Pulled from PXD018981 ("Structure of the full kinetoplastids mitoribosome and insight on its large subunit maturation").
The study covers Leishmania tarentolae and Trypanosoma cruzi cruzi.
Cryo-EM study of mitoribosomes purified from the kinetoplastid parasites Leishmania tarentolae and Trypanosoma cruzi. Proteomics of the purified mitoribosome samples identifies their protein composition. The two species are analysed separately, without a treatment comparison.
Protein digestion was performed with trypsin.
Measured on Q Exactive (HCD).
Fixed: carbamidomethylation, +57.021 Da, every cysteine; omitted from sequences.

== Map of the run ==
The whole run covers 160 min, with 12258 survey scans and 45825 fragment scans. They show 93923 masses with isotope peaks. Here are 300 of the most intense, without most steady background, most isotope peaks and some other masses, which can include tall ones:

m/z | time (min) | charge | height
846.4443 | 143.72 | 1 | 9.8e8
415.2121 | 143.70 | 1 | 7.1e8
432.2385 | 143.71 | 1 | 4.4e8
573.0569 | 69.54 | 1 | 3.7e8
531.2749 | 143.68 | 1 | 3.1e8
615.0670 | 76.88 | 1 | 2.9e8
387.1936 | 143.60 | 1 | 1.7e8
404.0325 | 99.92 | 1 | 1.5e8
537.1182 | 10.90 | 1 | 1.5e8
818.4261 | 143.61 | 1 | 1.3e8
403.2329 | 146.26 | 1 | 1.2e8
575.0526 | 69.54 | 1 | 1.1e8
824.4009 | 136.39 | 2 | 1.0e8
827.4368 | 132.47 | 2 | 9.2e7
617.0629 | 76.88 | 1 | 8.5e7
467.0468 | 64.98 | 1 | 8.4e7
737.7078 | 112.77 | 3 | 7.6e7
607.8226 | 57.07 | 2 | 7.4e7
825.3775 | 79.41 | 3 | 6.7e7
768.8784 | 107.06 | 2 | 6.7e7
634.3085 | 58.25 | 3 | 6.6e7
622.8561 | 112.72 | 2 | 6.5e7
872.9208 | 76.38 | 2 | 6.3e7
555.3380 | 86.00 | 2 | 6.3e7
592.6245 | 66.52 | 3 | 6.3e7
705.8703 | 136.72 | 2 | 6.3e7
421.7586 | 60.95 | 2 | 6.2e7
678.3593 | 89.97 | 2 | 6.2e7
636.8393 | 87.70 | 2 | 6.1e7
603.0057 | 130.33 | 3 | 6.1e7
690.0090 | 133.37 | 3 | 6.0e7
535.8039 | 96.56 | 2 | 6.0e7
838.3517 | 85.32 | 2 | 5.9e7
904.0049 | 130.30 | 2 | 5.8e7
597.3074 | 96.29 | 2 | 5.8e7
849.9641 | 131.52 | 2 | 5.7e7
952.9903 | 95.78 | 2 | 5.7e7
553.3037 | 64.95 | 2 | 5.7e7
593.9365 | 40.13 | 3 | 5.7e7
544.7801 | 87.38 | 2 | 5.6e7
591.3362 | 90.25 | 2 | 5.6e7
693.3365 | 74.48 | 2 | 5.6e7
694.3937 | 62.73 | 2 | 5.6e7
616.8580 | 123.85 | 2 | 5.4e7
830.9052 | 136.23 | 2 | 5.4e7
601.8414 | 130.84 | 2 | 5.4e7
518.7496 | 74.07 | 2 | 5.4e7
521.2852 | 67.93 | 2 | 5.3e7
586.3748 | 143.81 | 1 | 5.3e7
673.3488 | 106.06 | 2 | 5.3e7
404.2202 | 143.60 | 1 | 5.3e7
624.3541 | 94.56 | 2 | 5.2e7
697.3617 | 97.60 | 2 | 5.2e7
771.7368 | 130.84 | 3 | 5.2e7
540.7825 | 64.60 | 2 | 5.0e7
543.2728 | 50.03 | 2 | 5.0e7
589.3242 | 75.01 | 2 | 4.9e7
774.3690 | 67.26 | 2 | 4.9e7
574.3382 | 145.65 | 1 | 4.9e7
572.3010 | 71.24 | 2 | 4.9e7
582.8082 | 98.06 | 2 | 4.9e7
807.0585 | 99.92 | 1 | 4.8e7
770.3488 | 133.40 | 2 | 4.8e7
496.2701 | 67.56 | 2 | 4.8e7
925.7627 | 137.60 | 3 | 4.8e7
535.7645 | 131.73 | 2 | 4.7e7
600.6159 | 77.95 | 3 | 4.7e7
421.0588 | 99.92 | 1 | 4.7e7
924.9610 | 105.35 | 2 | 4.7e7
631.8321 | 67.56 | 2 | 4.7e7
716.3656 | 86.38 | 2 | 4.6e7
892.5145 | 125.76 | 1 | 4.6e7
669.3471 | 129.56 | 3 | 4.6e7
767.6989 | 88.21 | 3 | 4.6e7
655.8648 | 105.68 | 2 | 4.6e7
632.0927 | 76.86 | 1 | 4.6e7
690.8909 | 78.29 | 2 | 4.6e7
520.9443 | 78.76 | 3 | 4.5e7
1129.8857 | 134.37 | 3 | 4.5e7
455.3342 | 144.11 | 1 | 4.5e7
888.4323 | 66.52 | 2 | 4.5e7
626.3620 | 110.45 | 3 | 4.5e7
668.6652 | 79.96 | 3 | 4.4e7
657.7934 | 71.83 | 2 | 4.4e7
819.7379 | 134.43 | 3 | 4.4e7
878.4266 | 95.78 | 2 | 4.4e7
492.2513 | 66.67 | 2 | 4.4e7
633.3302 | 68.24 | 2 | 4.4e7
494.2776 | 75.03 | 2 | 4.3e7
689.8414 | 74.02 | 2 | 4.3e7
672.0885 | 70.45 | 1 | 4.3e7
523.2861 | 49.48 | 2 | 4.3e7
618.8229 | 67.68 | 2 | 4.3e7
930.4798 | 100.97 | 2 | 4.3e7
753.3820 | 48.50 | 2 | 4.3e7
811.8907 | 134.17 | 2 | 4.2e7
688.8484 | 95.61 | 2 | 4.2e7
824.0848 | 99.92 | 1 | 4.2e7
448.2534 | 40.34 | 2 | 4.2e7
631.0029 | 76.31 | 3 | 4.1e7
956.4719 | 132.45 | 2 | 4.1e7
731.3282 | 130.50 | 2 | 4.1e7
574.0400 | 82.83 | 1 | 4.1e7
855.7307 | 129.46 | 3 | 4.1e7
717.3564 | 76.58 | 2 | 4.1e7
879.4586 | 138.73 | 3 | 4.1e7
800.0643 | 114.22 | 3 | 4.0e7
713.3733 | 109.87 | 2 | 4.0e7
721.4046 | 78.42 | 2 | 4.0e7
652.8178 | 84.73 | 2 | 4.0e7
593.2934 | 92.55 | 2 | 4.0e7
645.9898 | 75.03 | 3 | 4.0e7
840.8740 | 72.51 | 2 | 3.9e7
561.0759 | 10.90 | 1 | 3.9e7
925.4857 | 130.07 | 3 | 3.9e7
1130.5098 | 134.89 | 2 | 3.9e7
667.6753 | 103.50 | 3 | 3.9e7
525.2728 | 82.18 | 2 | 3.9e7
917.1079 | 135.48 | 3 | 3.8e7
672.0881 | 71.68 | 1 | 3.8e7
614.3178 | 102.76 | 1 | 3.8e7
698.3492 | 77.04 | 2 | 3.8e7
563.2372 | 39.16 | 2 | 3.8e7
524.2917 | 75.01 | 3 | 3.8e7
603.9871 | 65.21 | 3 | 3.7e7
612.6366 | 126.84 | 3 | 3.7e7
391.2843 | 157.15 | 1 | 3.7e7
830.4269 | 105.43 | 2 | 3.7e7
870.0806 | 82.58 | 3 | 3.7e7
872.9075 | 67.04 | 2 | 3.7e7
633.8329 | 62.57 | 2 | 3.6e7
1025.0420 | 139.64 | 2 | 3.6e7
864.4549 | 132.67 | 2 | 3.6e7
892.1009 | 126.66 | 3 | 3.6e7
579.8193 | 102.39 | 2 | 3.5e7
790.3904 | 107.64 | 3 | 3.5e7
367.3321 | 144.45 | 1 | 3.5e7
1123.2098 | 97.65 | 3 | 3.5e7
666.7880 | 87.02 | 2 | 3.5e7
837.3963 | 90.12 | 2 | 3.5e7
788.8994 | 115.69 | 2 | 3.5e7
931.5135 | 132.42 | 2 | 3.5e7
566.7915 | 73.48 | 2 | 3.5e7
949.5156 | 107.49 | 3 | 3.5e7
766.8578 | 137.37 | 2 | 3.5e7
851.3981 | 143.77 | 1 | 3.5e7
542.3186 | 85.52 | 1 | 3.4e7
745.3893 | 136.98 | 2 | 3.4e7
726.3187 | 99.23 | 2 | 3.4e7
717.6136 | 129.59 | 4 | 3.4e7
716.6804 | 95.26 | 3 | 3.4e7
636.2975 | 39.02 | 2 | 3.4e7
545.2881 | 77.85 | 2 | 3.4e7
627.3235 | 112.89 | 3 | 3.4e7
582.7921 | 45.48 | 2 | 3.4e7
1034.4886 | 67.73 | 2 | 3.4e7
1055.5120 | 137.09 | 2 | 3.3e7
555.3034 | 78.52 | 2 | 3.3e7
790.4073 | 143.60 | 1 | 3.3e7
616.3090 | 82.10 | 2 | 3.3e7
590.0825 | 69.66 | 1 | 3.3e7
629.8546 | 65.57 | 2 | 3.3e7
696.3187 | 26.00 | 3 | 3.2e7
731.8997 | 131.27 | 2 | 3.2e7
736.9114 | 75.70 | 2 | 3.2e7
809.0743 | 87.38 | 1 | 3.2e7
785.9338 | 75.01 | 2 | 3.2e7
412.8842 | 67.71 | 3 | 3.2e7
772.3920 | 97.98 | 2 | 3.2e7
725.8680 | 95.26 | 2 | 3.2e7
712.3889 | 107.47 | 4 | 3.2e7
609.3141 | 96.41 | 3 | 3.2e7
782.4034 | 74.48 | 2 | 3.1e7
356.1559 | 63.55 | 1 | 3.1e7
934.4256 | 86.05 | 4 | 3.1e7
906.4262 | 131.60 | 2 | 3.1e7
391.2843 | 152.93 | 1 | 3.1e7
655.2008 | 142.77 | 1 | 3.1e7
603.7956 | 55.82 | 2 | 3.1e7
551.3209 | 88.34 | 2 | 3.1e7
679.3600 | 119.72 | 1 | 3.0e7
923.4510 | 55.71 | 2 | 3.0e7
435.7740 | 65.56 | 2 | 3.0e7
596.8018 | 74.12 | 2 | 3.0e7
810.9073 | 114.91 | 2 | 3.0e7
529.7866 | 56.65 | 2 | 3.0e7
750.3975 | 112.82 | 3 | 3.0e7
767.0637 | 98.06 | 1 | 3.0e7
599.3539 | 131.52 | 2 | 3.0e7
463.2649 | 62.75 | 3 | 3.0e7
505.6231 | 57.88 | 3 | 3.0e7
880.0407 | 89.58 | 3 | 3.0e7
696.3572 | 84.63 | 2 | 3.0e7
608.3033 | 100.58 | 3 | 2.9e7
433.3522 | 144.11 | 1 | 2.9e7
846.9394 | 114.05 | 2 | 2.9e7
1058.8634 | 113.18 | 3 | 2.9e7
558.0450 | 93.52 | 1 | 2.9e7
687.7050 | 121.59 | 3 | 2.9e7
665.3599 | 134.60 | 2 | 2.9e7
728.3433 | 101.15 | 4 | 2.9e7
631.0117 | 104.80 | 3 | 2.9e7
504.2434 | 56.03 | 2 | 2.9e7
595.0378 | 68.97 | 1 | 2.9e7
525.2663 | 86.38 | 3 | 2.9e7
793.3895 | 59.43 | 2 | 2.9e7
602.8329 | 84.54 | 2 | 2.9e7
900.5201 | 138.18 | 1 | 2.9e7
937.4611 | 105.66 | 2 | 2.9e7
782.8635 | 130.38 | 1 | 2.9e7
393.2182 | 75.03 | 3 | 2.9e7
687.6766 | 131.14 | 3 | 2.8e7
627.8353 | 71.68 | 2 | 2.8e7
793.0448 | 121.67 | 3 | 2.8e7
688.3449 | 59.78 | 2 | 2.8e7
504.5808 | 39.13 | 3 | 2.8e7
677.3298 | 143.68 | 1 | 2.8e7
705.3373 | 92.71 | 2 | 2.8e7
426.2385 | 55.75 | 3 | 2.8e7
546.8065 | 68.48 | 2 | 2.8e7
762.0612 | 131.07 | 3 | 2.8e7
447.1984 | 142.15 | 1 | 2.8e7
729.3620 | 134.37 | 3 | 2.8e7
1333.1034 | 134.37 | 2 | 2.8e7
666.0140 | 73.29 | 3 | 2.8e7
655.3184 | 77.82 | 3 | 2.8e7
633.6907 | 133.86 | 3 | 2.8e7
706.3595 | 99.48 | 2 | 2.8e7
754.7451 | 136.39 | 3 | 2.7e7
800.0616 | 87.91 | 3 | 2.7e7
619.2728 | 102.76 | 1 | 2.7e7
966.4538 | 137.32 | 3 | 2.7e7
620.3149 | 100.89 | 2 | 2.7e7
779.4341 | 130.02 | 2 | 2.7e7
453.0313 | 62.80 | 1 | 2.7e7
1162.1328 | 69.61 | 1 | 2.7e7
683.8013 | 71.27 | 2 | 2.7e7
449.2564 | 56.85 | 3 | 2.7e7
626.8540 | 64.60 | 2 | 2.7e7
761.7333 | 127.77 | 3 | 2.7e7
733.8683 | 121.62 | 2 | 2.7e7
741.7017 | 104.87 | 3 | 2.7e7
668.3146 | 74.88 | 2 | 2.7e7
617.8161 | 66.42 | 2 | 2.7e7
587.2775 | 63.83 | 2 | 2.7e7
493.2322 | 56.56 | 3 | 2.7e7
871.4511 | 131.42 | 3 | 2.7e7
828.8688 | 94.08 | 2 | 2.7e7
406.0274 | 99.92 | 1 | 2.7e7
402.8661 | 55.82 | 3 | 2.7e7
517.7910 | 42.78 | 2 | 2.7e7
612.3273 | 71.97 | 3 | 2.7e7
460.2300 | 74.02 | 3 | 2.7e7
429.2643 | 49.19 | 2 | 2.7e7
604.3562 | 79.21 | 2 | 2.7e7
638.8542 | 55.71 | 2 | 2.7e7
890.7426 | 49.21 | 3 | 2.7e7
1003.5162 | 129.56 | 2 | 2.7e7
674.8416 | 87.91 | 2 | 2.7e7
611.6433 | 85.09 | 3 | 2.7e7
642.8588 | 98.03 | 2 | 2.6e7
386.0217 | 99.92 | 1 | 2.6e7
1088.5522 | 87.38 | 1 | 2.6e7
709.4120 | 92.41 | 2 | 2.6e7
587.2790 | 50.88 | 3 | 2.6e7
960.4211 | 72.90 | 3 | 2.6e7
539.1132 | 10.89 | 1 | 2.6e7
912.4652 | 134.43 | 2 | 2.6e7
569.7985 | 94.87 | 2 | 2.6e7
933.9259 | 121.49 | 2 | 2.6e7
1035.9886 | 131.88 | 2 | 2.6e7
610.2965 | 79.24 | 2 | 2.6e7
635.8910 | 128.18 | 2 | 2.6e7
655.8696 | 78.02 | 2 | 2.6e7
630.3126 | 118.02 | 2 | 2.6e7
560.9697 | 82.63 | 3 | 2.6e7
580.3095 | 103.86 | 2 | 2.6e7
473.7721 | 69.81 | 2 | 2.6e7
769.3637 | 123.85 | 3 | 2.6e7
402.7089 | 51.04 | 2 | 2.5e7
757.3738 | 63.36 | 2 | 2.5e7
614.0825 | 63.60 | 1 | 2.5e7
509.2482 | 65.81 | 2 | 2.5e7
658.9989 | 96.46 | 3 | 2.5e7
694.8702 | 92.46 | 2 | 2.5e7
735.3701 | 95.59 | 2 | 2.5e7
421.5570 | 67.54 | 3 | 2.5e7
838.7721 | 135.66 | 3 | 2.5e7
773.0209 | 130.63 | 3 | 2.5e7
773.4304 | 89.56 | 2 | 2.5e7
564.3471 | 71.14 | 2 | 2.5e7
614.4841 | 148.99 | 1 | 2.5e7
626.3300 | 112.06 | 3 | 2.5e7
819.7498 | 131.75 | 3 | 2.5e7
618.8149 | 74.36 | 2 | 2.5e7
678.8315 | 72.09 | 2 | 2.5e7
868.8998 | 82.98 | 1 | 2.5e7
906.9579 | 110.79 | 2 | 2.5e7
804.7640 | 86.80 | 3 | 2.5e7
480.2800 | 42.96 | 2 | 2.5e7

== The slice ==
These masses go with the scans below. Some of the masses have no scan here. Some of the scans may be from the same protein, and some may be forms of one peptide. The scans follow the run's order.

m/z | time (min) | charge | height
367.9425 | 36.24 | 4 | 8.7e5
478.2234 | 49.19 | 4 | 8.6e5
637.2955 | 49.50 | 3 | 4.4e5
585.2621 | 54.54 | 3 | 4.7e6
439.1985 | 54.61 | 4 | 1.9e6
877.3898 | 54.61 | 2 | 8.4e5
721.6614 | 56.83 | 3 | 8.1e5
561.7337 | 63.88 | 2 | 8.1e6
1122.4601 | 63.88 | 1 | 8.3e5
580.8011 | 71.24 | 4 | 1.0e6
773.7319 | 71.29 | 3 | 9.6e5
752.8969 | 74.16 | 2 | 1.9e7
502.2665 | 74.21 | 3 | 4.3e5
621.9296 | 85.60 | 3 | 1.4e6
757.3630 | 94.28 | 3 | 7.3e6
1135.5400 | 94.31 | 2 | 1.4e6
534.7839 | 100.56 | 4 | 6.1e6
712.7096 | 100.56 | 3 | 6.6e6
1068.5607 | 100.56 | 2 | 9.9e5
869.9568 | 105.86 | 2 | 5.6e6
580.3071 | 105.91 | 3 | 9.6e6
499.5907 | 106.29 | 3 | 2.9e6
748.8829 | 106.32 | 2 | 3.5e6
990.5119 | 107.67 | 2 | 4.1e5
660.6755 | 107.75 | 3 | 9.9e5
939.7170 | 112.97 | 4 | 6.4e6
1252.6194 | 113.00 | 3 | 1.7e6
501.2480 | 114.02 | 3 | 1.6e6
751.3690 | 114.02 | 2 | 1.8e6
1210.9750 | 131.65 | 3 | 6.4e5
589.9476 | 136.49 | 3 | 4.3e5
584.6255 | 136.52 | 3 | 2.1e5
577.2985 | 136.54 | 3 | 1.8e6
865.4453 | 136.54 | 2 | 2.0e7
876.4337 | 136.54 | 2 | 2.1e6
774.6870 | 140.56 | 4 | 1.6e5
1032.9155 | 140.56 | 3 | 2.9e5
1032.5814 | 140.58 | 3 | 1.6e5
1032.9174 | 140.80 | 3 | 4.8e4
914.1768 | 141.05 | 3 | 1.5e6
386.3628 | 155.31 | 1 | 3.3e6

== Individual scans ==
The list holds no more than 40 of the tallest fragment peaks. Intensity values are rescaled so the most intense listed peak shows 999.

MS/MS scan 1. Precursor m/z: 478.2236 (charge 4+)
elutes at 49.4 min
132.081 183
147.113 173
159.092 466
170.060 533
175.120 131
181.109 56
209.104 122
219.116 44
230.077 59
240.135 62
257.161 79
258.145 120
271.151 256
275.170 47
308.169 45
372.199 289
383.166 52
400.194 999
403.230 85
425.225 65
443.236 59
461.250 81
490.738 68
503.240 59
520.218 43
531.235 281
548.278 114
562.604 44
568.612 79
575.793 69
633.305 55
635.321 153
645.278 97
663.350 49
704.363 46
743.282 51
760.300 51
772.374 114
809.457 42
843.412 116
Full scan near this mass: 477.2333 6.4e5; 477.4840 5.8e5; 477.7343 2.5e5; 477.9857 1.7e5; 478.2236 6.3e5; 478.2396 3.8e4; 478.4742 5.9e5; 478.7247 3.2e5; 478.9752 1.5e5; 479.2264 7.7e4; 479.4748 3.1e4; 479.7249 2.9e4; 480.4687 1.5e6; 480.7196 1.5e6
Hits:
#1 RNEMNDGLHAHSSWQK (confidence 99%)
Assigned peaks:
400.194: b_3+
159.092: W immonium
372.199: a_3+
531.235: b_4+
271.151: b_2+
147.113: y_1+
635.321: y_5+
209.104: int. HA
258.145: y_2-NH3+
843.412: y_7+
772.374: y_6+
548.278: y_4+
645.278: b_5+
461.250: y_3+
257.161: y_2-H2O+
575.793: y_10++
490.738: y_8++
503.240: a_4+
230.077: int. ND
181.109: int. HA-CO
633.305: y_11++
383.166: b_3-NH3+
743.282: b_6-NH3+
760.300: b_6+
275.170: y_2+

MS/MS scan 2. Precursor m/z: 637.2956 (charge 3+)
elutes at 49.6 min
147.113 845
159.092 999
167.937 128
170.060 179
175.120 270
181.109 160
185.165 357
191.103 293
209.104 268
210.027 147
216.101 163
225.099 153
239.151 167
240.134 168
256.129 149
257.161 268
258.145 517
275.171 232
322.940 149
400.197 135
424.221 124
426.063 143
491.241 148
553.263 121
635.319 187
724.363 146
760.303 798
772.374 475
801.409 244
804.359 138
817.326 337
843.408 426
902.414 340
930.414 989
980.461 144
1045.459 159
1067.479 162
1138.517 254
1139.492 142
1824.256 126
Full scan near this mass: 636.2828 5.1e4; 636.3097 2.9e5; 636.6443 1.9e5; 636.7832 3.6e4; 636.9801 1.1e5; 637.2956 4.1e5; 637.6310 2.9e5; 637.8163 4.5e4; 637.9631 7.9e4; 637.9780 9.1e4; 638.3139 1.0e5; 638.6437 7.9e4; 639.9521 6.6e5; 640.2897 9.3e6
Same neutral mass as scan 1, in a different charge state and at about the same time. The peaks in common include that scan's b_3+, b_6+, y_1+, y_2+, y_5+, y_6+ and y_7+.
Hits:
#1 RNEMNDGLHAHSSWQK (confidence 99%)
Assigned peaks:
159.092: W immonium
930.414: b_8+
147.113: y_1+
760.303: b_6+
258.145: y_2-NH3+
772.374: y_6+
843.408: y_7+
902.414: a_8+
817.326: b_7+
209.104: int. HA
257.161: y_2-H2O+
1138.517: b_10+
275.171: y_2+
635.319: y_5+
1067.479: b_9+
181.109: int. HA-CO
225.099: int. HS
980.461: y_8+
400.197: b_3+

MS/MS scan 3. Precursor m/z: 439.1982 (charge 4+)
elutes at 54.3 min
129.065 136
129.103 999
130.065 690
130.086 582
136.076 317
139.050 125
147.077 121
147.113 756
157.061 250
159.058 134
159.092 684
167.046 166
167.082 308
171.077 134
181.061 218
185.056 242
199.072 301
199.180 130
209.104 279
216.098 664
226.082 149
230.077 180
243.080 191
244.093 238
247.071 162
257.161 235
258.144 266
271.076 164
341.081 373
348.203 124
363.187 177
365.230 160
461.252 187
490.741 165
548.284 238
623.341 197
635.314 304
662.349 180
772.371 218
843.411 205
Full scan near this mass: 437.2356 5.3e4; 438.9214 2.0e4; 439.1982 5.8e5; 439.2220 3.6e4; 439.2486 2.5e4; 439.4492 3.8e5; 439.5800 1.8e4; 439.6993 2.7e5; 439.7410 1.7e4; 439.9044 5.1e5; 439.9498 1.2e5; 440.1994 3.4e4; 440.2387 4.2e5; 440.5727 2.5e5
Compared with scan 2, this peptide measures about 156.10 Da lighter. Recurring here: scan 2's y_1+, y_5+, y_6+ and y_7+. Moved by the same mass: that scan's b_3+ to 244.093 (b_2+ here).
Hits:
#1 NEMNDGLHAHSSWQK (confidence 99%)
Assigned peaks:
129.103: y_1-H2O+
147.113: y_1+
159.092: W immonium
216.098: a_2+
130.086: y_1-NH3+
635.314: y_5+
209.104: int. HA
258.144: y_2-NH3+
548.284: y_4+
244.093: b_2+
257.161: y_2-H2O+
772.371: y_6+
843.411: y_7+
461.252: y_3+
230.077: int. ND
490.741: y_8++
226.082: b_2-H2O+

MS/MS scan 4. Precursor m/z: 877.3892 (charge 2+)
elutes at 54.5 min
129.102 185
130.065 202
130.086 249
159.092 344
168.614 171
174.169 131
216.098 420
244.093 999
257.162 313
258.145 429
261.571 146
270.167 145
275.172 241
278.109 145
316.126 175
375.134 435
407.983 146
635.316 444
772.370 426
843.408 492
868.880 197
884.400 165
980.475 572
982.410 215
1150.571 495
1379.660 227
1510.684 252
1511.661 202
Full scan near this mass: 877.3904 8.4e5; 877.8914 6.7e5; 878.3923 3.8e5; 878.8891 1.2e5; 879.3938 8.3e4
The same neutral mass as scan 3, in a different charge state and at about the same time. The peaks in common include that scan's b_2+, y_5+, y_6+ and y_7+.
Hits:
#1 NEMNDGLHAHSSWQK (confidence 99%)
Assigned peaks:
244.093: b_2+
980.475: y_8+
1150.571: y_10+
843.408: y_7+
635.316: y_5+
375.134: b_3+
258.145: y_2-NH3+
772.370: y_6+
216.098: a_2+
159.092: W immonium
257.162: y_2-H2O+
1510.684: y_13+
130.086: y_1-NH3+
275.172: y_2+
1379.660: y_12+
982.410: b_9+
868.880: p-NH3++
129.102: y_1-H2O+

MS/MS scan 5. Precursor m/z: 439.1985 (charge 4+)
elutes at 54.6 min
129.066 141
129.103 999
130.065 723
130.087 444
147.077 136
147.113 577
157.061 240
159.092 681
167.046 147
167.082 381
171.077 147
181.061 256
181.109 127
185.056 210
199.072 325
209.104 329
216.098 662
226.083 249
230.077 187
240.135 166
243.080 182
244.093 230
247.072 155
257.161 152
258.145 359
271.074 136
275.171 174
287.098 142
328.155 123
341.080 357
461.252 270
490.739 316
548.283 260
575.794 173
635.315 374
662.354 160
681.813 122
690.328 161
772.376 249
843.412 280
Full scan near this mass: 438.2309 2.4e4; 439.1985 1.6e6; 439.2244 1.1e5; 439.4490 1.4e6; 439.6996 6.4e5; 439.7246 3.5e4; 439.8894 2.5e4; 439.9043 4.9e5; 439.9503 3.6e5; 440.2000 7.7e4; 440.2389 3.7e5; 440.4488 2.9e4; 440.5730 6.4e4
The same neutral mass as scan 4, in a different charge state and at about the same time. The peaks in common include that scan's b_2+, y_2+, y_5+, y_6+ and y_7+.
Hits:
#1 NEMNDGLHAHSSWQK (confidence 99%)
Assigned peaks:
129.103: y_1-H2O+
159.092: W immonium
216.098: a_2+
147.113: y_1+
130.087: y_1-NH3+
635.315: y_5+
258.145: y_2-NH3+
209.104: int. HA
490.739: y_8++
843.412: y_7+
461.252: y_3+
548.283: y_4+
226.083: b_2-H2O+
772.376: y_6+
244.093: b_2+
230.077: int. ND
275.171: y_2+
575.794: y_10++
690.328: y_12++
257.161: y_2-H2O+
287.098: int. NDG
181.109: int. HA-CO
681.813: y_12-NH3++

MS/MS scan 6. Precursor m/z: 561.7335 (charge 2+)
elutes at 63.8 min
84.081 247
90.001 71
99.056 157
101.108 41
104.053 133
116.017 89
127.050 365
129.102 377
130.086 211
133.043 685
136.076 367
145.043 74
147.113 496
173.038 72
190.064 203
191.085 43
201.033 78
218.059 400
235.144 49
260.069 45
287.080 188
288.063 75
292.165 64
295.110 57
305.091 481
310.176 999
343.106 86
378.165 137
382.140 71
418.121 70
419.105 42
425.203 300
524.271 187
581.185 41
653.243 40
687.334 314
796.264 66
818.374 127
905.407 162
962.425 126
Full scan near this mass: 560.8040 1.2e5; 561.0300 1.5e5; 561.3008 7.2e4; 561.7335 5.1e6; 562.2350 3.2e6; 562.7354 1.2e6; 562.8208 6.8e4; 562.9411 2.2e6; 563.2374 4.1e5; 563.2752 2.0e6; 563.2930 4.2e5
Hits:
#1 CGSMYVDYK (confidence 99%)
Assigned peaks:
310.176: y_2+
133.043: a_1+
147.113: y_1+
305.091: b_3+
218.059: b_2+
129.102: y_1-H2O+
136.076: Y immonium
687.334: y_5+
425.203: y_3+
84.081: K-NH3 immonium
130.086: y_1-NH3+
190.064: a_2+
287.080: b_3-H2O+
524.271: y_4+
905.407: y_7+
378.165: int. YVD
104.053: M immonium
818.374: y_6+
962.425: y_8+
382.140: int. SMY
418.121: b_4-H2O+
292.165: y_2-H2O+
295.110: int. MY
101.108: K immonium
581.185: b_5-H2O+

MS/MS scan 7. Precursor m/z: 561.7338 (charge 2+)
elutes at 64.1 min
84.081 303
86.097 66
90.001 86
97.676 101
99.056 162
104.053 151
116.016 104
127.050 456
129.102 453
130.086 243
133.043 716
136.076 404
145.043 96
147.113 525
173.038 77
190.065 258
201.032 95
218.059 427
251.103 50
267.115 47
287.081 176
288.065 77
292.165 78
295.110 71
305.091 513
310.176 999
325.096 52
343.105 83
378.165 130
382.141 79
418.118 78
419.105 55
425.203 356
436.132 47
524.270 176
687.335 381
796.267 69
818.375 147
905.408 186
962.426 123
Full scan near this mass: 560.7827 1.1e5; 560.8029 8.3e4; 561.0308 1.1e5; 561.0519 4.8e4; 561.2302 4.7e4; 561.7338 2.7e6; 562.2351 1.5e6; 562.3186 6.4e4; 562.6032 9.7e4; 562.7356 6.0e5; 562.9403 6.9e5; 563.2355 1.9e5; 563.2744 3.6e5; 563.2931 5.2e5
Same precursor as scan 6 and at about the same time. Recurring here: scan 6's y_1+, y_2+, y_3+, y_4+, y_5+, y_6+, y_7+ and y_8+.
Hits:
#1 CGSMYVDYK (confidence 99%)
Assigned peaks:
310.176: y_2+
133.043: a_1+
147.113: y_1+
305.091: b_3+
129.102: y_1-H2O+
218.059: b_2+
136.076: Y immonium
687.335: y_5+
425.203: y_3+
84.081: K-NH3 immonium
190.065: a_2+
130.086: y_1-NH3+
905.408: y_7+
524.270: y_4+
287.081: b_3-H2O+
104.053: M immonium
818.375: y_6+
378.165: int. YVD
962.426: y_8+
382.141: int. SMY
418.118: b_4-H2O+
292.165: y_2-H2O+
295.110: int. MY
267.115: int. MY-CO
436.132: b_4+

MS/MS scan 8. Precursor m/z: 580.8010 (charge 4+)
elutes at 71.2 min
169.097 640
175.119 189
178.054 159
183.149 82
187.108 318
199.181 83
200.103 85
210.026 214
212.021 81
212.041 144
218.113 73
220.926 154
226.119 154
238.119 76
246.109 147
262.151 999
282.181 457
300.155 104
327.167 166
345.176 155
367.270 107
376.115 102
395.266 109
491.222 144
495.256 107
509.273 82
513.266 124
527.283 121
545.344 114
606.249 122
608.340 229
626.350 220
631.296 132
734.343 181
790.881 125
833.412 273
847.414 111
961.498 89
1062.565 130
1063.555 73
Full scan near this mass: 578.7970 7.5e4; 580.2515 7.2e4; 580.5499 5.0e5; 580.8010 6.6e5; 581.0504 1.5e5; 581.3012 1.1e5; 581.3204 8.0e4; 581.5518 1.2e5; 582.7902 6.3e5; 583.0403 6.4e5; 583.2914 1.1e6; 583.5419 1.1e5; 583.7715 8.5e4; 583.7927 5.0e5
Hits:
#1 VSGTPALLSSSDAATKVKDNDSR via the M+1 peak (confidence 99%)
Assigned peaks:
262.151: y_2+
169.097: b_2-H2O+
282.181: int. PAL
187.108: b_2+
833.412: y_7+
608.340: b_7-H2O+
626.350: b_7+
175.119: y_1+
734.343: y_6+
327.167: b_4-H2O+
345.176: b_4+
226.119: b_3-H2O+
246.109: int. SGT
491.222: y_4+
1062.565: y_9+
790.881: y_15++
513.266: b_6+
606.249: y_5+
847.414: y_16++
395.266: int. PALL
495.256: b_6-H2O+
961.498: y_8+

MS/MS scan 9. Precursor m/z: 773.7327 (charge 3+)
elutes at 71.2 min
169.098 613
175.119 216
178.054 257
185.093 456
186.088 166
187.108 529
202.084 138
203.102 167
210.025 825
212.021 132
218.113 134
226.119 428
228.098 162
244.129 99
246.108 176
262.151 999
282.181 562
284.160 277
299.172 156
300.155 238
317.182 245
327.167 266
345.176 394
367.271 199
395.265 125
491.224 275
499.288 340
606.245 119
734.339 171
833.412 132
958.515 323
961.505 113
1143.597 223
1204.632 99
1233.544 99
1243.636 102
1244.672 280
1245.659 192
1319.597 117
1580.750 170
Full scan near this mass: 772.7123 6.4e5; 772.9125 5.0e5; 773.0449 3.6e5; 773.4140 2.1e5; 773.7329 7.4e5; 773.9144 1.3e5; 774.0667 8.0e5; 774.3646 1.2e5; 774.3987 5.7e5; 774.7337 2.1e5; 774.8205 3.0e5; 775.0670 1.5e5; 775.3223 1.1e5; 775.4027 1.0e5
Hits:
#1 VSGTPALLSSSDAATKVKDNDSR (confidence 99%)
Assigned peaks:
262.151: y_2+
169.098: b_2-H2O+
282.181: int. PAL
187.108: b_2+
226.119: b_3-H2O+
345.176: b_4+
491.224: y_4+
327.167: b_4-H2O+
317.182: a_4+
175.119: y_1+
246.108: int. SGT
734.339: y_6+
1580.750: y_15+
228.098: int. SGT-H2O
833.412: y_7+
395.265: int. PALL
606.245: y_5+
961.505: y_8+
1204.632: y_11+
244.129: b_3+

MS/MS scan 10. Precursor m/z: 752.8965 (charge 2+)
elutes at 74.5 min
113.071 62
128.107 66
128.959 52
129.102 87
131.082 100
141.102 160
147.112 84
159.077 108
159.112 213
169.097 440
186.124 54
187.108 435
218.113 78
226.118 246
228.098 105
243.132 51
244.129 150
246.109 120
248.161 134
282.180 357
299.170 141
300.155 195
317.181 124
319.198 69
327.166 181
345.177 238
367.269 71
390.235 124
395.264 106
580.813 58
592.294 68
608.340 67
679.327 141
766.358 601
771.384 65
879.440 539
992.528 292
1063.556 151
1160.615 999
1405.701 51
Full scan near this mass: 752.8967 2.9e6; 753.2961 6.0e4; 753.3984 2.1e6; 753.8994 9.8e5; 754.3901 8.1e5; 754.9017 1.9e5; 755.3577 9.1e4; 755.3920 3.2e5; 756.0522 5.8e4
Compared with scan 9, the neutral mass is about 814.40 Da lighter. Shared peaks include that scan's b_2+, b_3+ and b_4+. Shifted by that mass: that scan's y_8+ to 147.112 (y_1+ here), y_11+ to 390.235 (y_4+ here), y_15+ to 766.358 (y_8+ here).
Hits:
#1 VSGTPALLSSSDAATK (confidence 99%)
Assigned peaks:
1160.615: y_12+
766.358: y_8+
879.440: y_9+
169.097: b_2-H2O+
187.108: b_2+
282.180: int. PAL
992.528: y_10+
226.118: b_3-H2O+
345.177: b_4+
159.112: a_2+
327.166: b_4-H2O+
1063.556: y_11+
244.129: b_3+
679.327: y_7+
248.161: y_2+
317.181: a_4+
390.235: y_4+
246.109: int. SGT
159.077: int. GT
395.264: int. PALL
228.098: int. SGT-H2O
131.082: int. GT-CO
129.102: y_1-H2O+
147.112: y_1+
319.198: y_3+
592.294: y_6+
608.340: b_7-H2O+
580.813: y_12++

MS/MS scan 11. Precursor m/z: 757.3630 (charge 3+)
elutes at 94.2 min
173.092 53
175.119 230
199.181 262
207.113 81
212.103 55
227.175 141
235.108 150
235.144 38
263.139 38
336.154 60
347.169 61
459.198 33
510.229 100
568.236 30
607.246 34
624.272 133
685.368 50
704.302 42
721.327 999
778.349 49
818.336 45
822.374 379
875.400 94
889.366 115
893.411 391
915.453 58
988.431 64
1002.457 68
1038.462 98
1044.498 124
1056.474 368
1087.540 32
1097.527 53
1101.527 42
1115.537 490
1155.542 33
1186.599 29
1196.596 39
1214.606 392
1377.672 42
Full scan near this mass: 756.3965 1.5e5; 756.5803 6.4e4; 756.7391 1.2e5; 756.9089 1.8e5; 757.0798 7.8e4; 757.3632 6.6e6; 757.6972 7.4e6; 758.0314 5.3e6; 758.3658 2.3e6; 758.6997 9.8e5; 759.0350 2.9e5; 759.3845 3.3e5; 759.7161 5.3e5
Hits:
#1 LLTGYHTEEAVYATPNYGDR (confidence 99%)
Assigned peaks:
721.327: y_6+
1115.537: b_10+
1214.606: b_11+
893.411: y_8+
822.374: y_7+
1056.474: y_9+
199.181: a_2+
175.119: y_1+
235.108: int. YA
227.175: b_2+
624.272: y_5+
1044.498: b_9+
510.229: y_4+
1038.462: y_9-H2O+
875.400: y_8-H2O+
207.113: int. YA-CO
347.169: y_3+
336.154: int. YAT
915.453: b_8+
212.103: int. PN
173.092: int. AT
1097.527: b_10-H2O+
685.368: b_6+
704.302: y_6-NH3+
1377.672: b_12+
1196.596: b_11-H2O+
235.144: int. VY-CO
263.139: int. VY
607.246: y_5-NH3+
1155.542: y_10+
459.198: int. TGYH
1087.540: a_10+

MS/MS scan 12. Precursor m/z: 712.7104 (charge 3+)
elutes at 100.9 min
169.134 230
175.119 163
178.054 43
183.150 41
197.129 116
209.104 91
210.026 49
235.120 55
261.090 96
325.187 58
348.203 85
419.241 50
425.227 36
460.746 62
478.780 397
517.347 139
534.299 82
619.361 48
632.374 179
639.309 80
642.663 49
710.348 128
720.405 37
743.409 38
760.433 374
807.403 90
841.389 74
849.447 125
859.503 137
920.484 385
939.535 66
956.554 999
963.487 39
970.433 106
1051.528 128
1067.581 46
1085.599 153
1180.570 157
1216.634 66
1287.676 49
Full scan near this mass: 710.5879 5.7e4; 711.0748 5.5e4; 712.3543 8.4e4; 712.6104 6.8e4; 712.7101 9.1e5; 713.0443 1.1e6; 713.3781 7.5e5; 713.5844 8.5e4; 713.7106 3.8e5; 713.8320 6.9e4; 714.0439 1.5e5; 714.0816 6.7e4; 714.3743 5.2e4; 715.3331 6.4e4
Hits:
#1 LPHASLTEAMEPVQDTLKR (confidence 99%)
Assigned peaks:
956.554: y_8+
478.780: y_8++
920.484: b_9+
760.433: y_6+
169.134: int. PV-CO
632.374: y_5+
175.119: y_1+
1180.570: b_11+
1085.599: y_9+
517.347: y_4+
859.503: y_7+
1051.528: b_10+
849.447: b_8+
197.129: int. PV
261.090: int. ME
209.104: int. HA
348.203: b_3+
534.299: y_9-H2O++
639.309: b_12++
1216.634: y_10+
939.535: y_8-NH3+
460.746: b_9++
325.187: int. PVQ
235.120: int. PH
419.241: b_4+
642.663: y_17+++
1287.676: y_11+
619.361: b_6+
1067.581: y_9-H2O+
183.150: a_2+
963.487: y_17++
743.409: y_6-NH3+
720.405: b_7+
425.227: b_8++

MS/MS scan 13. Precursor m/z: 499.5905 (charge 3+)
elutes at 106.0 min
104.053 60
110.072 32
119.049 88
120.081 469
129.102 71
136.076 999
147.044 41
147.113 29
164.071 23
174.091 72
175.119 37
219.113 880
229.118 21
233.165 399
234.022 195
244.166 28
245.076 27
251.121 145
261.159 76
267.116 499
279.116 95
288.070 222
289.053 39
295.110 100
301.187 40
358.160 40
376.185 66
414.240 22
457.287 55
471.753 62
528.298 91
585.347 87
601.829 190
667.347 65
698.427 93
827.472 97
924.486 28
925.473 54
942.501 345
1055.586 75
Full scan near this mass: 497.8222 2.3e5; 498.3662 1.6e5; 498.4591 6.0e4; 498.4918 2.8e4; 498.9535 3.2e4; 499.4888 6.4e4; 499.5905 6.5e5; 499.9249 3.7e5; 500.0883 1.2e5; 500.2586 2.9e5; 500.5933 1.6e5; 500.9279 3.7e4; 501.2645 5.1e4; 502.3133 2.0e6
Hits:
#1 YMFIDELQRGPK (confidence 99%)
Assigned peaks:
136.076: Y immonium
267.116: a_2+
120.081: F immonium
233.165: int. FI-CO
942.501: y_8+
601.829: y_10++
251.121: int. MF-CO
295.110: b_2+
827.472: y_7+
279.116: int. MF
698.427: y_6+
528.298: y_9++
585.347: y_5+
261.159: int. FI
1055.586: y_9+
129.102: y_1-H2O+
376.185: int. FID
667.347: y_11++
471.753: y_8++
104.053: M immonium
457.287: y_4+
925.473: y_8-NH3+
301.187: y_3+
358.160: int. IDE
147.113: y_1+
924.486: y_8-H2O+
244.166: y_2+
245.076: int. DE
414.240: y_7++
229.118: int. ID

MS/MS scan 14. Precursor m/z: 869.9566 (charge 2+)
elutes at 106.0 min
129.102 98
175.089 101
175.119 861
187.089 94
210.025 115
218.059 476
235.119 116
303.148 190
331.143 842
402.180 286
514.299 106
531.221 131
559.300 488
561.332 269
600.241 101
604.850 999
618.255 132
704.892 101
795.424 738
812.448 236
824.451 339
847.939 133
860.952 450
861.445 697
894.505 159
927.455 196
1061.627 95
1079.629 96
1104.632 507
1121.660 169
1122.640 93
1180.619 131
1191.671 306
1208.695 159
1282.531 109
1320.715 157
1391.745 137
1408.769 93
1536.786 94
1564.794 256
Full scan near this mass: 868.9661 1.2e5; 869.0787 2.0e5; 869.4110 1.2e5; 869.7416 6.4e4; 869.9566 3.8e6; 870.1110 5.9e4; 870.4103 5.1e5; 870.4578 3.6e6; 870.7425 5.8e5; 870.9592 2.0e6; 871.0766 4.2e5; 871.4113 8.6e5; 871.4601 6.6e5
Hits:
#1 CGLAESPLVPRPWTR (confidence 99%)
Assigned peaks:
604.850: y_10++
175.119: y_1+
331.143: b_3+
795.424: y_6-NH3+
861.445: p-NH3++
1104.632: y_9-NH3+
559.300: y_4+
218.059: b_2+
860.952: p-H2O++
1191.671: y_10-NH3+
402.180: b_4+
561.332: y_9++
1564.794: b_14+
812.448: y_6+
927.455: b_9+
303.148: a_3+
1121.660: y_9+
894.505: y_7-NH3+
1208.695: y_10+
1320.715: y_11-NH3+
1391.745: y_12-NH3+
618.255: b_6+
531.221: b_5+
1180.619: b_11+
704.892: y_12++
600.241: b_6-H2O+
1408.769: y_12+

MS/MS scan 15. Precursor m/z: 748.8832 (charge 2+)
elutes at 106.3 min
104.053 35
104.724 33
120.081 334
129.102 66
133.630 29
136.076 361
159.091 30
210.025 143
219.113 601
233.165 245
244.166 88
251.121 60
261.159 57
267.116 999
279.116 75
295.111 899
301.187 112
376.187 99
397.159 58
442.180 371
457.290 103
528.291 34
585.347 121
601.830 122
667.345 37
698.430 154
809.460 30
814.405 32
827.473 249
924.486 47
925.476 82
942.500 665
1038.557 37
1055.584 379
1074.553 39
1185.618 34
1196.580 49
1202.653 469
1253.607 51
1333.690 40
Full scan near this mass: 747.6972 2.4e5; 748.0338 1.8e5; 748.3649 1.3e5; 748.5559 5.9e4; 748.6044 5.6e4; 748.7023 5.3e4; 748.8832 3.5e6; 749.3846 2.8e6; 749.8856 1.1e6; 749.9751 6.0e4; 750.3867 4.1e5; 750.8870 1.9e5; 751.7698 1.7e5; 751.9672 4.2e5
The same neutral mass as scan 13, in a different charge state and at about the same time. Shared peaks include scan 13's y_5+, y_6+, y_7+, y_8+, y_9+, y_9++, y_10++ and y_11++.
Hits:
#1 YMFIDELQRGPK (confidence 99%)
Assigned peaks:
267.116: a_2+
295.111: b_2+
942.500: y_8+
1202.653: y_10+
1055.584: y_9+
442.180: b_3+
136.076: Y immonium
120.081: F immonium
827.473: y_7+
233.165: int. FI-CO
698.430: y_6+
601.830: y_10++
585.347: y_5+
301.187: y_3+
457.290: y_4+
376.187: int. FID
244.166: y_2+
925.476: y_8-NH3+
279.116: int. MF
129.102: y_1-H2O+
251.121: int. MF-CO
261.159: int. FI
1253.607: b_10+
1196.580: b_9+
924.486: y_8-H2O+
1333.690: y_11+
667.345: y_11++
1038.557: y_9-NH3+
104.053: M immonium
528.291: y_9++
1185.618: y_10-NH3+
809.460: y_7-H2O+

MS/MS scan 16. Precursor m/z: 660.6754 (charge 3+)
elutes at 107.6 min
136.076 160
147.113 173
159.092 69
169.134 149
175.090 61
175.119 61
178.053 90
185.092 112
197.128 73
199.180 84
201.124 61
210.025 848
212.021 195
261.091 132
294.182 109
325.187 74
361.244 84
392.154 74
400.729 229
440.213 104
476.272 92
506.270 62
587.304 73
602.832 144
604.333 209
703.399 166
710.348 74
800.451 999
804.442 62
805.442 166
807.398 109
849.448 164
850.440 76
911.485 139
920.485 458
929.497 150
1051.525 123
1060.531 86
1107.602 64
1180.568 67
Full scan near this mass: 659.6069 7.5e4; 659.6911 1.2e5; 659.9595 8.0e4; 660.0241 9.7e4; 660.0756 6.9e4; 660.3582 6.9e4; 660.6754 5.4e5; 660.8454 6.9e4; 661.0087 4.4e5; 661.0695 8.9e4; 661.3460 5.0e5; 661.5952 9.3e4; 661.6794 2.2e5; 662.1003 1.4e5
Against scan 12, this peptide measures about 156.11 Da lighter. Shared peaks include that scan's b_8+, b_9+, b_10+ and b_11+. Moved by the same mass: that scan's y_4+ to 361.244 (y_3+ here), y_5+ to 476.272 (y_4+ here), y_6+ to 604.333 (y_5+ here), y_7+ to 703.399 (y_6+ here), y_8+ to 800.451 (y_7+ here).
Hits:
#1 LPHASLTEAMEPVQDTLK (confidence 99%)
Assigned peaks:
800.451: y_7+
920.485: b_9+
400.729: y_7++
604.333: y_5+
147.113: y_1+
703.399: y_6+
849.448: b_8+
929.497: y_8+
169.134: int. PV-CO
911.485: y_8-H2O+
261.091: int. ME
1051.525: b_10+
440.213: int. PVQD
476.272: y_4+
1060.531: y_9+
361.244: y_3+
325.187: int. PVQ
587.304: y_5-NH3+
197.128: int. PV
1180.568: b_11+
506.270: b_5+
201.124: int. SL

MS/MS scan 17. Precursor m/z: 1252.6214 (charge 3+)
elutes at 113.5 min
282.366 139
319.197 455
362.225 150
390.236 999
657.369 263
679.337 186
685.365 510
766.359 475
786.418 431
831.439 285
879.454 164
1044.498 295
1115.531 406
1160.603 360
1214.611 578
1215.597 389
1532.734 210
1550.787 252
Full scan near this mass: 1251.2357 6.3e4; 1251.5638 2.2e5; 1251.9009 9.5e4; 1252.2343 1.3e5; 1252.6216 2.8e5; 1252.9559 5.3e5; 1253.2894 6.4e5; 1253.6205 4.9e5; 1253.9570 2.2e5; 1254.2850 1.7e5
Compared with scan 11, this peptide measures about 1485.78 Da heavier. Shared peaks include scan 11's b_6+, b_9+, b_10+ and b_11+.
Hits:
#1 LLTGYHTEEAVYATPNYGDRVSGTPALLSSSDAATK (confidence 90%)
Assigned peaks:
390.236: y_4+
1214.611: b_11+
685.365: b_6+
766.359: y_8+
319.197: y_3+
786.418: b_7+
1115.531: b_10+
1160.603: y_12+
1044.498: b_9+
657.369: a_6+
679.337: y_7+
879.454: y_9+

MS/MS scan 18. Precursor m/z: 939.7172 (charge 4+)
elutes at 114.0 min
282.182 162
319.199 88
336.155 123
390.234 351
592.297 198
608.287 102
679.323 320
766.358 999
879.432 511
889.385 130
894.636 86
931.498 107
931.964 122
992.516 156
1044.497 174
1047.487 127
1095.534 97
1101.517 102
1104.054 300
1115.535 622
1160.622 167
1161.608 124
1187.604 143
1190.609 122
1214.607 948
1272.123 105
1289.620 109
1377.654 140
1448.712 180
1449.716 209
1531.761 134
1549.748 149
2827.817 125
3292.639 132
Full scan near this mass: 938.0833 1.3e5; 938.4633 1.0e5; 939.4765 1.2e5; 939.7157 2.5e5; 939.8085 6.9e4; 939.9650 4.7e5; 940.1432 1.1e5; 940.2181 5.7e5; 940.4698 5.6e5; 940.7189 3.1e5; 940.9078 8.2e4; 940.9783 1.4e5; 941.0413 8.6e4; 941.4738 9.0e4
Same neutral mass as scan 17, at another charge and at about the same time. Shared peaks include scan 17's b_9+, b_10+, b_11+, y_3+, y_4+, y_7+, y_8+ and y_12+.
Hits:
#1 LLTGYHTEEAVYATPNYGDRVSGTPALLSSSDAATK (confidence 90%)
Assigned peaks:
766.358: y_8+
1214.607: b_11+
1115.535: b_10+
879.432: y_9+
390.234: y_4+
679.323: y_7+
1104.054: y_22++
1449.716: b_13+ isotope
592.297: y_6+
1448.712: b_13+
1044.497: b_9+
1160.622: y_12+
282.182: int. PAL
992.516: y_10+
1549.748: b_14+
1377.654: b_12+
1531.761: b_14-H2O+
336.155: int. YAT
1289.620: b_24-H2O++
1095.534: y_22-NH3++
319.199: y_3+

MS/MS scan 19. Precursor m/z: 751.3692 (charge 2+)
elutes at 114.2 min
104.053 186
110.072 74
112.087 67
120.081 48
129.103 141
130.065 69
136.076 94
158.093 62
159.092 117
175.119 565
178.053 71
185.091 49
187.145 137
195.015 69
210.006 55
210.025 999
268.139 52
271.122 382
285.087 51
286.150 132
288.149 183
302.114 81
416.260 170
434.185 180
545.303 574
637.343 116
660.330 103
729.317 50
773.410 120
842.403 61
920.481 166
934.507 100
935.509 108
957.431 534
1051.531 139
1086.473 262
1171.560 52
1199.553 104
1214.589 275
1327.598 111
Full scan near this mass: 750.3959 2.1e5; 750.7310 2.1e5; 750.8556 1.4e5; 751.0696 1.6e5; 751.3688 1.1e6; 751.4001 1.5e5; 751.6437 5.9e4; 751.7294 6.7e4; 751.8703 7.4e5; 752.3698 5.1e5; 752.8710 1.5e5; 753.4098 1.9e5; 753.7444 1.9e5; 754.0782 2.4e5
Hits:
#1 MRYMFIDELQR (confidence 99%)
Assigned peaks:
545.303: y_4+
175.119: y_1+
957.431: b_7+
271.122: b_2-NH3+
1214.589: y_9+
1086.473: b_8+
104.053: M immonium
288.149: b_2+
434.185: b_3-NH3+
416.260: y_3+
920.481: y_7+
1051.531: y_8+
286.150: y_2-NH3+
773.410: y_6+
1327.598: b_10+
1199.553: b_9+
660.330: y_5+
136.076: Y immonium
112.087: R-NH3 immonium
158.093: y_1-NH3+
842.403: b_6+
1171.560: a_9+
729.317: b_5+
120.081: F immonium

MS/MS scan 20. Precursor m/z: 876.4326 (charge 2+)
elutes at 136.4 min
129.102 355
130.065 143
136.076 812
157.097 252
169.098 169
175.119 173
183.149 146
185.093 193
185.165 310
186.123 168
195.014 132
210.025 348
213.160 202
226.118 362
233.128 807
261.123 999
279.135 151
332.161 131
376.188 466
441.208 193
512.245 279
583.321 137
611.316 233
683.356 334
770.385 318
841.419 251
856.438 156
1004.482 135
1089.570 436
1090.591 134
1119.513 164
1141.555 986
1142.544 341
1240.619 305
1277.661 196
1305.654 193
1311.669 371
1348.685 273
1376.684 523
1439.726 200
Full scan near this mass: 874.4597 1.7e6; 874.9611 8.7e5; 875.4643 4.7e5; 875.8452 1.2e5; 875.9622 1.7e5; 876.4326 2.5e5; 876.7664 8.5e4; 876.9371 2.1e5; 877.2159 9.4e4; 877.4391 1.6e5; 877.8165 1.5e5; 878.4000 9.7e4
Hits:
#1 SPQQAVPEVSFLAPYP + a sodium ion in place of a proton (+21.982 Da) (site open) (confidence 90%)
Assigned peaks:
261.123: y_2-H2O+
1141.555: y_10+
136.076: Y immonium
1376.684: b_13+
376.188: y_3+
1311.669: y_12+
226.118: int. PQ
1240.619: y_11+
512.245: b_5+
1348.685: a_13+
157.097: a_2+
611.316: b_6+
1439.726: y_13+
1277.661: a_12+
185.093: b_2+
441.208: b_4+
1305.654: b_12+
169.098: int. AP
279.135: y_2+
583.321: a_6+
332.161: int. APY

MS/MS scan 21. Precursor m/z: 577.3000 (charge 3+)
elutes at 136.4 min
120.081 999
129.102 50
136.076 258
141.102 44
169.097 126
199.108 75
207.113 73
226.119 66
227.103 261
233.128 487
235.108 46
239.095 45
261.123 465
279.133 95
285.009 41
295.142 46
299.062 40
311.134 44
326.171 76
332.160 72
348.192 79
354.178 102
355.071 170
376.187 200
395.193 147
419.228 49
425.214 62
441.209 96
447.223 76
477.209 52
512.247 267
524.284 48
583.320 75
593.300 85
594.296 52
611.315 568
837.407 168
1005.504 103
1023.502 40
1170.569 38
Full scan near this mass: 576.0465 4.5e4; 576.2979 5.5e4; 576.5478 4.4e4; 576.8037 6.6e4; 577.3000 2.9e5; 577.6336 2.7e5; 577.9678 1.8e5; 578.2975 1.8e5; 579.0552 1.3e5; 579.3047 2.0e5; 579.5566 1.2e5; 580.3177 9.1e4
Against scan 20, the neutral mass is about 21.97 Da lighter. Shared peaks include scan 20's b_4+, b_5+, b_6+, y_2+ and y_3+.
Hits:
#1 SPQQAVPEVSFLAPYP (confidence 99%)
Assigned peaks:
120.081: F immonium
611.315: b_6+
261.123: y_2-H2O+
512.247: b_5+
227.103: int. PE
136.076: Y immonium
376.187: y_3+
837.407: b_8+
169.097: int. AP
1005.504: b_10-H2O+
354.178: int. PQQ
441.209: b_4+
279.133: y_2+
593.300: b_6-H2O+
348.192: int. SFL
447.223: y_4+
326.171: int. VPE
583.320: a_6+
199.108: int. PE-CO
207.113: int. SF-CO
332.160: int. APY
226.119: int. PQ
425.214: int. PQQA
419.228: int. SFLA
524.284: int. PQQAV
235.108: int. SF
295.142: b_3-H2O+
141.102: int. AP-CO
1023.502: b_10+
1170.569: b_11+

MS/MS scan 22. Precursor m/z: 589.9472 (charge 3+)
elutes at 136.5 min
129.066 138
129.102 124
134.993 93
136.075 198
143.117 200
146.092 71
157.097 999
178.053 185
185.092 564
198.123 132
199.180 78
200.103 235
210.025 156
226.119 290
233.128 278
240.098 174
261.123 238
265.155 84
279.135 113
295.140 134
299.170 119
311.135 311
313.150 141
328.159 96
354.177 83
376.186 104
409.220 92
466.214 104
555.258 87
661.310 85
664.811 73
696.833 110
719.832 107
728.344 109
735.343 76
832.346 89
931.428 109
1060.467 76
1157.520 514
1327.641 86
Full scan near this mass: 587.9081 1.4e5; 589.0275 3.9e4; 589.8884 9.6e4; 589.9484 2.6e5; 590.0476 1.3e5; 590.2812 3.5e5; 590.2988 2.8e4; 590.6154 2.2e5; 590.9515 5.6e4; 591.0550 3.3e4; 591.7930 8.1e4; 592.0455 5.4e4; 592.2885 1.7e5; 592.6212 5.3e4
Hits: unknown

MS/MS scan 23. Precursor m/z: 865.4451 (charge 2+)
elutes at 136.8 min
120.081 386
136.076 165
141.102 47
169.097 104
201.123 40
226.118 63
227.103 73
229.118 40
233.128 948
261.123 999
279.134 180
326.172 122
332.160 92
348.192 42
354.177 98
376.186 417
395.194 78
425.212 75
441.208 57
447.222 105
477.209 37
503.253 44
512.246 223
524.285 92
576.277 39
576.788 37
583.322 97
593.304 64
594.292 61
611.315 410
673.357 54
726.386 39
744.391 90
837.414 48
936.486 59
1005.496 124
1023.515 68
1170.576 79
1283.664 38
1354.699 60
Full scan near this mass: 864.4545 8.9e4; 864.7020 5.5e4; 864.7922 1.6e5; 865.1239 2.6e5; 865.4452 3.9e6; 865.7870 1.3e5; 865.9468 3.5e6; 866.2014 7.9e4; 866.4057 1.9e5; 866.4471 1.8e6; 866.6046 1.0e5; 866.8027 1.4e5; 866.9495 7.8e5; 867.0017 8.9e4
The same neutral mass as scan 21, in a different charge state and at about the same time. The peaks in common include scan 21's b_5+, b_6+, b_8+, b_10+, b_11+, y_2+, y_3+ and y_4+.
Hits:
#1 SPQQAVPEVSFLAPYP (confidence 99%)
Assigned peaks:
261.123: y_2-H2O+
376.186: y_3+
611.315: b_6+
120.081: F immonium
512.246: b_5+
279.134: y_2+
136.076: Y immonium
1005.496: b_10-H2O+
326.172: int. VPE
447.222: y_4+
169.097: int. AP
354.177: int. PQQ
583.322: a_6+
332.160: int. APY
524.285: int. PQQAV
1170.576: b_11+
425.212: int. PQQA
227.103: int. PE
1023.515: b_10+
593.304: b_6-H2O+
226.118: int. PQ
594.292: b_6-NH3+
1354.699: b_13+
936.486: b_9+
441.208: b_4+
673.357: int. PEVSFL
837.414: b_8+
141.102: int. AP-CO
348.192: int. SFL
201.123: int. EV-CO
229.118: int. EV
1283.664: b_12+

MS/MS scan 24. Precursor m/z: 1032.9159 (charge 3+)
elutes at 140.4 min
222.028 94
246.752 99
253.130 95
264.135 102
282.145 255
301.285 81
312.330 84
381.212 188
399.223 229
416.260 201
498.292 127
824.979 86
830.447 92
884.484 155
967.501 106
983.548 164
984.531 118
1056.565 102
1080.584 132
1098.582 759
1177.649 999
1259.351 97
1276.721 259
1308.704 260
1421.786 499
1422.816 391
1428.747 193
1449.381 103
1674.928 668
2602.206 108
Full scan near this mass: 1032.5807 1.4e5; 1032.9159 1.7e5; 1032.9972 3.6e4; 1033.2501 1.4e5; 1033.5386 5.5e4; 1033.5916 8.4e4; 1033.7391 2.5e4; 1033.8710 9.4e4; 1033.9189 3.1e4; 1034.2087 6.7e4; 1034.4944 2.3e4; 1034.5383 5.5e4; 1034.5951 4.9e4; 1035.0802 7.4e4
Hits:
#1 SIRVEDALVDPLLPTTVVPLHWLDQLR via the M+1 peak (confidence 90%)
Assigned peaks:
1177.649: y_9+
1098.582: b_10+
1674.928: y_14+
1421.786: b_13+
1308.704: b_12+
1276.721: y_10+
399.223: int. DALV
416.260: y_3+
983.548: b_9+
884.484: b_8+
1080.584: y_8+
498.292: int. PTTVV
967.501: y_7+
830.447: y_6+

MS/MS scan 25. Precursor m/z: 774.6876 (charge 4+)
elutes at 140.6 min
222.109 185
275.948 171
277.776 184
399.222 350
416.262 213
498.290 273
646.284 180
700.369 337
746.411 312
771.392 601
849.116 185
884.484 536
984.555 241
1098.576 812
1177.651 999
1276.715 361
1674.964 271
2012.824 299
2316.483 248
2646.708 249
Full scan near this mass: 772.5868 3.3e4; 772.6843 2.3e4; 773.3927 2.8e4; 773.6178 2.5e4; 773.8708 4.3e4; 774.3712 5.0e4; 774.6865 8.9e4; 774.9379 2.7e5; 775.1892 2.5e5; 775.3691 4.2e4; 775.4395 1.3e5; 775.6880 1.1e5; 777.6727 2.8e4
Hits:
#1 SIRVEDALVDPLLPTTVVPLHWLDQLR (confidence 90%)
Assigned peaks:
1177.651: y_9+
1098.576: b_10+
771.392: b_7+
884.484: b_8+
1276.715: y_10+
399.222: int. DALV
700.369: b_6+
498.290: int. PTTVV
416.262: y_3+

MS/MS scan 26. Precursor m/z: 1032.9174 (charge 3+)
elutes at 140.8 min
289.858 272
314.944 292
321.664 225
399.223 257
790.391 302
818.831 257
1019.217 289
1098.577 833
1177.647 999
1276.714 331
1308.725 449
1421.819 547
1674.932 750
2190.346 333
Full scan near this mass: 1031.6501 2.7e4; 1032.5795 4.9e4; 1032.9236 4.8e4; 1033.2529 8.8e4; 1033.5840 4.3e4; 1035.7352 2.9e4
Hits:
#1 SIRVEDALVDPLLPTTVVPLHWLDQLR via the M+1 peak (confidence 60%)
Assigned peaks:
1177.647: y_9+
1098.577: b_10+
1674.932: y_14+
1308.725: b_12+
1276.714: y_10+
399.223: int. DALV

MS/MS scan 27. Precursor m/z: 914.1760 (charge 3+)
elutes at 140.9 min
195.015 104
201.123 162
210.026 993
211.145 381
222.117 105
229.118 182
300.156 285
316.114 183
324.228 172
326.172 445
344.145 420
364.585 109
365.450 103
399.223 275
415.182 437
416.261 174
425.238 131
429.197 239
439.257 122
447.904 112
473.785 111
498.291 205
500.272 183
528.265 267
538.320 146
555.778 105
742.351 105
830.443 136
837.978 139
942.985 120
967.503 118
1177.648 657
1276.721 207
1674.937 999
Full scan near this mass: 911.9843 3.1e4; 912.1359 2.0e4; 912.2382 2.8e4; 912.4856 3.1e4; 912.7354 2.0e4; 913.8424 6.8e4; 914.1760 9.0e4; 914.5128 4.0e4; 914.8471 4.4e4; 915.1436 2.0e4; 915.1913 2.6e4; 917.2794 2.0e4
Hits:
#1 VEDALVDPLLPTTVVPLHWLDQLR via the M+1 peak (confidence 90%)
Assigned peaks:
1674.937: y_14+
1177.648: y_9+
326.172: int. DPL
415.182: b_4+
344.145: b_3+
211.145: int. PL
300.156: int. DAL
399.223: int. DALV
528.265: b_5+
429.197: int. EDAL
1276.721: y_10+
498.291: int. PTTVV
316.114: int. EDA
500.272: a_5+
229.118: b_2+
416.261: y_3+
324.228: int. PLL
201.123: a_2+
837.978: y_14++
830.443: y_6+
425.238: int. LVDP
439.257: int. DPLL
967.503: y_7+
742.351: b_7+

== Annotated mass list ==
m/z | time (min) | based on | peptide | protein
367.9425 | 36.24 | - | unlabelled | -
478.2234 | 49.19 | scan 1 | RNEMNDGLHAHSSWQK | Uncharacterized protein (A0A640KTP1)
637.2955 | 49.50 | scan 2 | RNEMNDGLHAHSSWQK | Uncharacterized protein (A0A640KTP1)
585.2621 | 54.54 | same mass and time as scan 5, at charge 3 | NEMNDGLHAHSSWQK | Uncharacterized protein (A0A640KTP1)
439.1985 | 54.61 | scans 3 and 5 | NEMNDGLHAHSSWQK | Uncharacterized protein (A0A640KTP1)
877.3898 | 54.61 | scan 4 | NEMNDGLHAHSSWQK | Uncharacterized protein (A0A640KTP1)
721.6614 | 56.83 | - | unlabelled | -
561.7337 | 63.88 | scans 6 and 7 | CGSMYVDYK | Uncharacterized protein (A0A640KTP1)
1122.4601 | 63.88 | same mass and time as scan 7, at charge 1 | CGSMYVDYK | Uncharacterized protein (A0A640KTP1)
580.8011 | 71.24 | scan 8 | VSGTPALLSSSDAATKVKDNDSR via the M+1 peak | Uncharacterized protein (A0A640KTP1)
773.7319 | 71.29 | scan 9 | VSGTPALLSSSDAATKVKDNDSR | Uncharacterized protein (A0A640KTP1)
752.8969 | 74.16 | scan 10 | VSGTPALLSSSDAATK | Uncharacterized protein (A0A640KTP1)
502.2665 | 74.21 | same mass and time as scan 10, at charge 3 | VSGTPALLSSSDAATK | Uncharacterized protein (A0A640KTP1)
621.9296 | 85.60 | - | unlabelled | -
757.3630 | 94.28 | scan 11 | LLTGYHTEEAVYATPNYGDR | Uncharacterized protein (A0A640KTP1)
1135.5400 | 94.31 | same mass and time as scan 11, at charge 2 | LLTGYHTEEAVYATPNYGDR | Uncharacterized protein (A0A640KTP1)
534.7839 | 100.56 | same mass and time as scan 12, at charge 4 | LPHASLTEAMEPVQDTLKR | Uncharacterized protein (A0A640KTP1)
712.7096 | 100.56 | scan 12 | LPHASLTEAMEPVQDTLKR | Uncharacterized protein (A0A640KTP1)
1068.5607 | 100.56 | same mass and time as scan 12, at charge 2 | LPHASLTEAMEPVQDTLKR | Uncharacterized protein (A0A640KTP1)
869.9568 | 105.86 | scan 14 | CGLAESPLVPRPWTR | Uncharacterized protein (A0A640KTP1)
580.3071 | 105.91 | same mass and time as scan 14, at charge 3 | CGLAESPLVPRPWTR | Uncharacterized protein (A0A640KTP1)
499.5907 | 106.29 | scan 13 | YMFIDELQRGPK | Uncharacterized protein (A0A640KTP1)
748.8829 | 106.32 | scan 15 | YMFIDELQRGPK | Uncharacterized protein (A0A640KTP1)
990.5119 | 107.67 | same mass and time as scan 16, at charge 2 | LPHASLTEAMEPVQDTLK | Uncharacterized protein (A0A640KTP1)
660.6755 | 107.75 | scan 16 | LPHASLTEAMEPVQDTLK | Uncharacterized protein (A0A640KTP1)
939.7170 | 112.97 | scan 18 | LLTGYHTEEAVYATPNYGDRVSGTPALLSSSDAATK | Uncharacterized protein (A0A640KTP1)
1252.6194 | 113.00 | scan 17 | LLTGYHTEEAVYATPNYGDRVSGTPALLSSSDAATK | Uncharacterized protein (A0A640KTP1)
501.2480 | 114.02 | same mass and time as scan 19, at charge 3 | MRYMFIDELQR | Uncharacterized protein (A0A640KTP1)
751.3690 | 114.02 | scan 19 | MRYMFIDELQR | Uncharacterized protein (A0A640KTP1)
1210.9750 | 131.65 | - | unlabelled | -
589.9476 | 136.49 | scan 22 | unlabelled | -
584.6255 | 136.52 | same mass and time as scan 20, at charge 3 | SPQQAVPEVSFLAPYP + a sodium ion in place of a proton (+21.982 Da) (site open) | Uncharacterized protein (A0A640KTP1)
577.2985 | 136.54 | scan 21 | SPQQAVPEVSFLAPYP | Uncharacterized protein (A0A640KTP1)
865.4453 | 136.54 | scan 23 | SPQQAVPEVSFLAPYP | Uncharacterized protein (A0A640KTP1)
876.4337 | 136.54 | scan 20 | SPQQAVPEVSFLAPYP, carrying a sodium ion in place of a proton (+21.982 Da) at an undetermined site | Uncharacterized protein (A0A640KTP1)
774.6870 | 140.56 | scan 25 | SIRVEDALVDPLLPTTVVPLHWLDQLR | Uncharacterized protein (A0A640KTP1)
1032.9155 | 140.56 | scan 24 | SIRVEDALVDPLLPTTVVPLHWLDQLR via the M+1 peak | Uncharacterized protein (A0A640KTP1)
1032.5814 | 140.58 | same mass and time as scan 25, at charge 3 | SIRVEDALVDPLLPTTVVPLHWLDQLR | Uncharacterized protein (A0A640KTP1)
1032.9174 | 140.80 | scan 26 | SIRVEDALVDPLLPTTVVPLHWLDQLR via the M+1 peak (uncertain) | Uncharacterized protein (A0A640KTP1), if the peptide is right
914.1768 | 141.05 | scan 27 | VEDALVDPLLPTTVVPLHWLDQLR via the M+1 peak | Uncharacterized protein (A0A640KTP1)
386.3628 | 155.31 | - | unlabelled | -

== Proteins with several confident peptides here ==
- Scans 1, 2, 3, 4, 5, 6, 7, 8, 9, 10, 11, 12, 13, 14, 15, 16, 17, 18, 19, 20, 21, 23, 24, 25 and 27: 15 peptides of Uncharacterized protein (LtaPh_3522600, A0A640KTP1). These scans cover residues 14-22, 31-57, 63-105, 174-192, 197-225 and 260-291 of its 291 residues. Scan 26 may belong here too.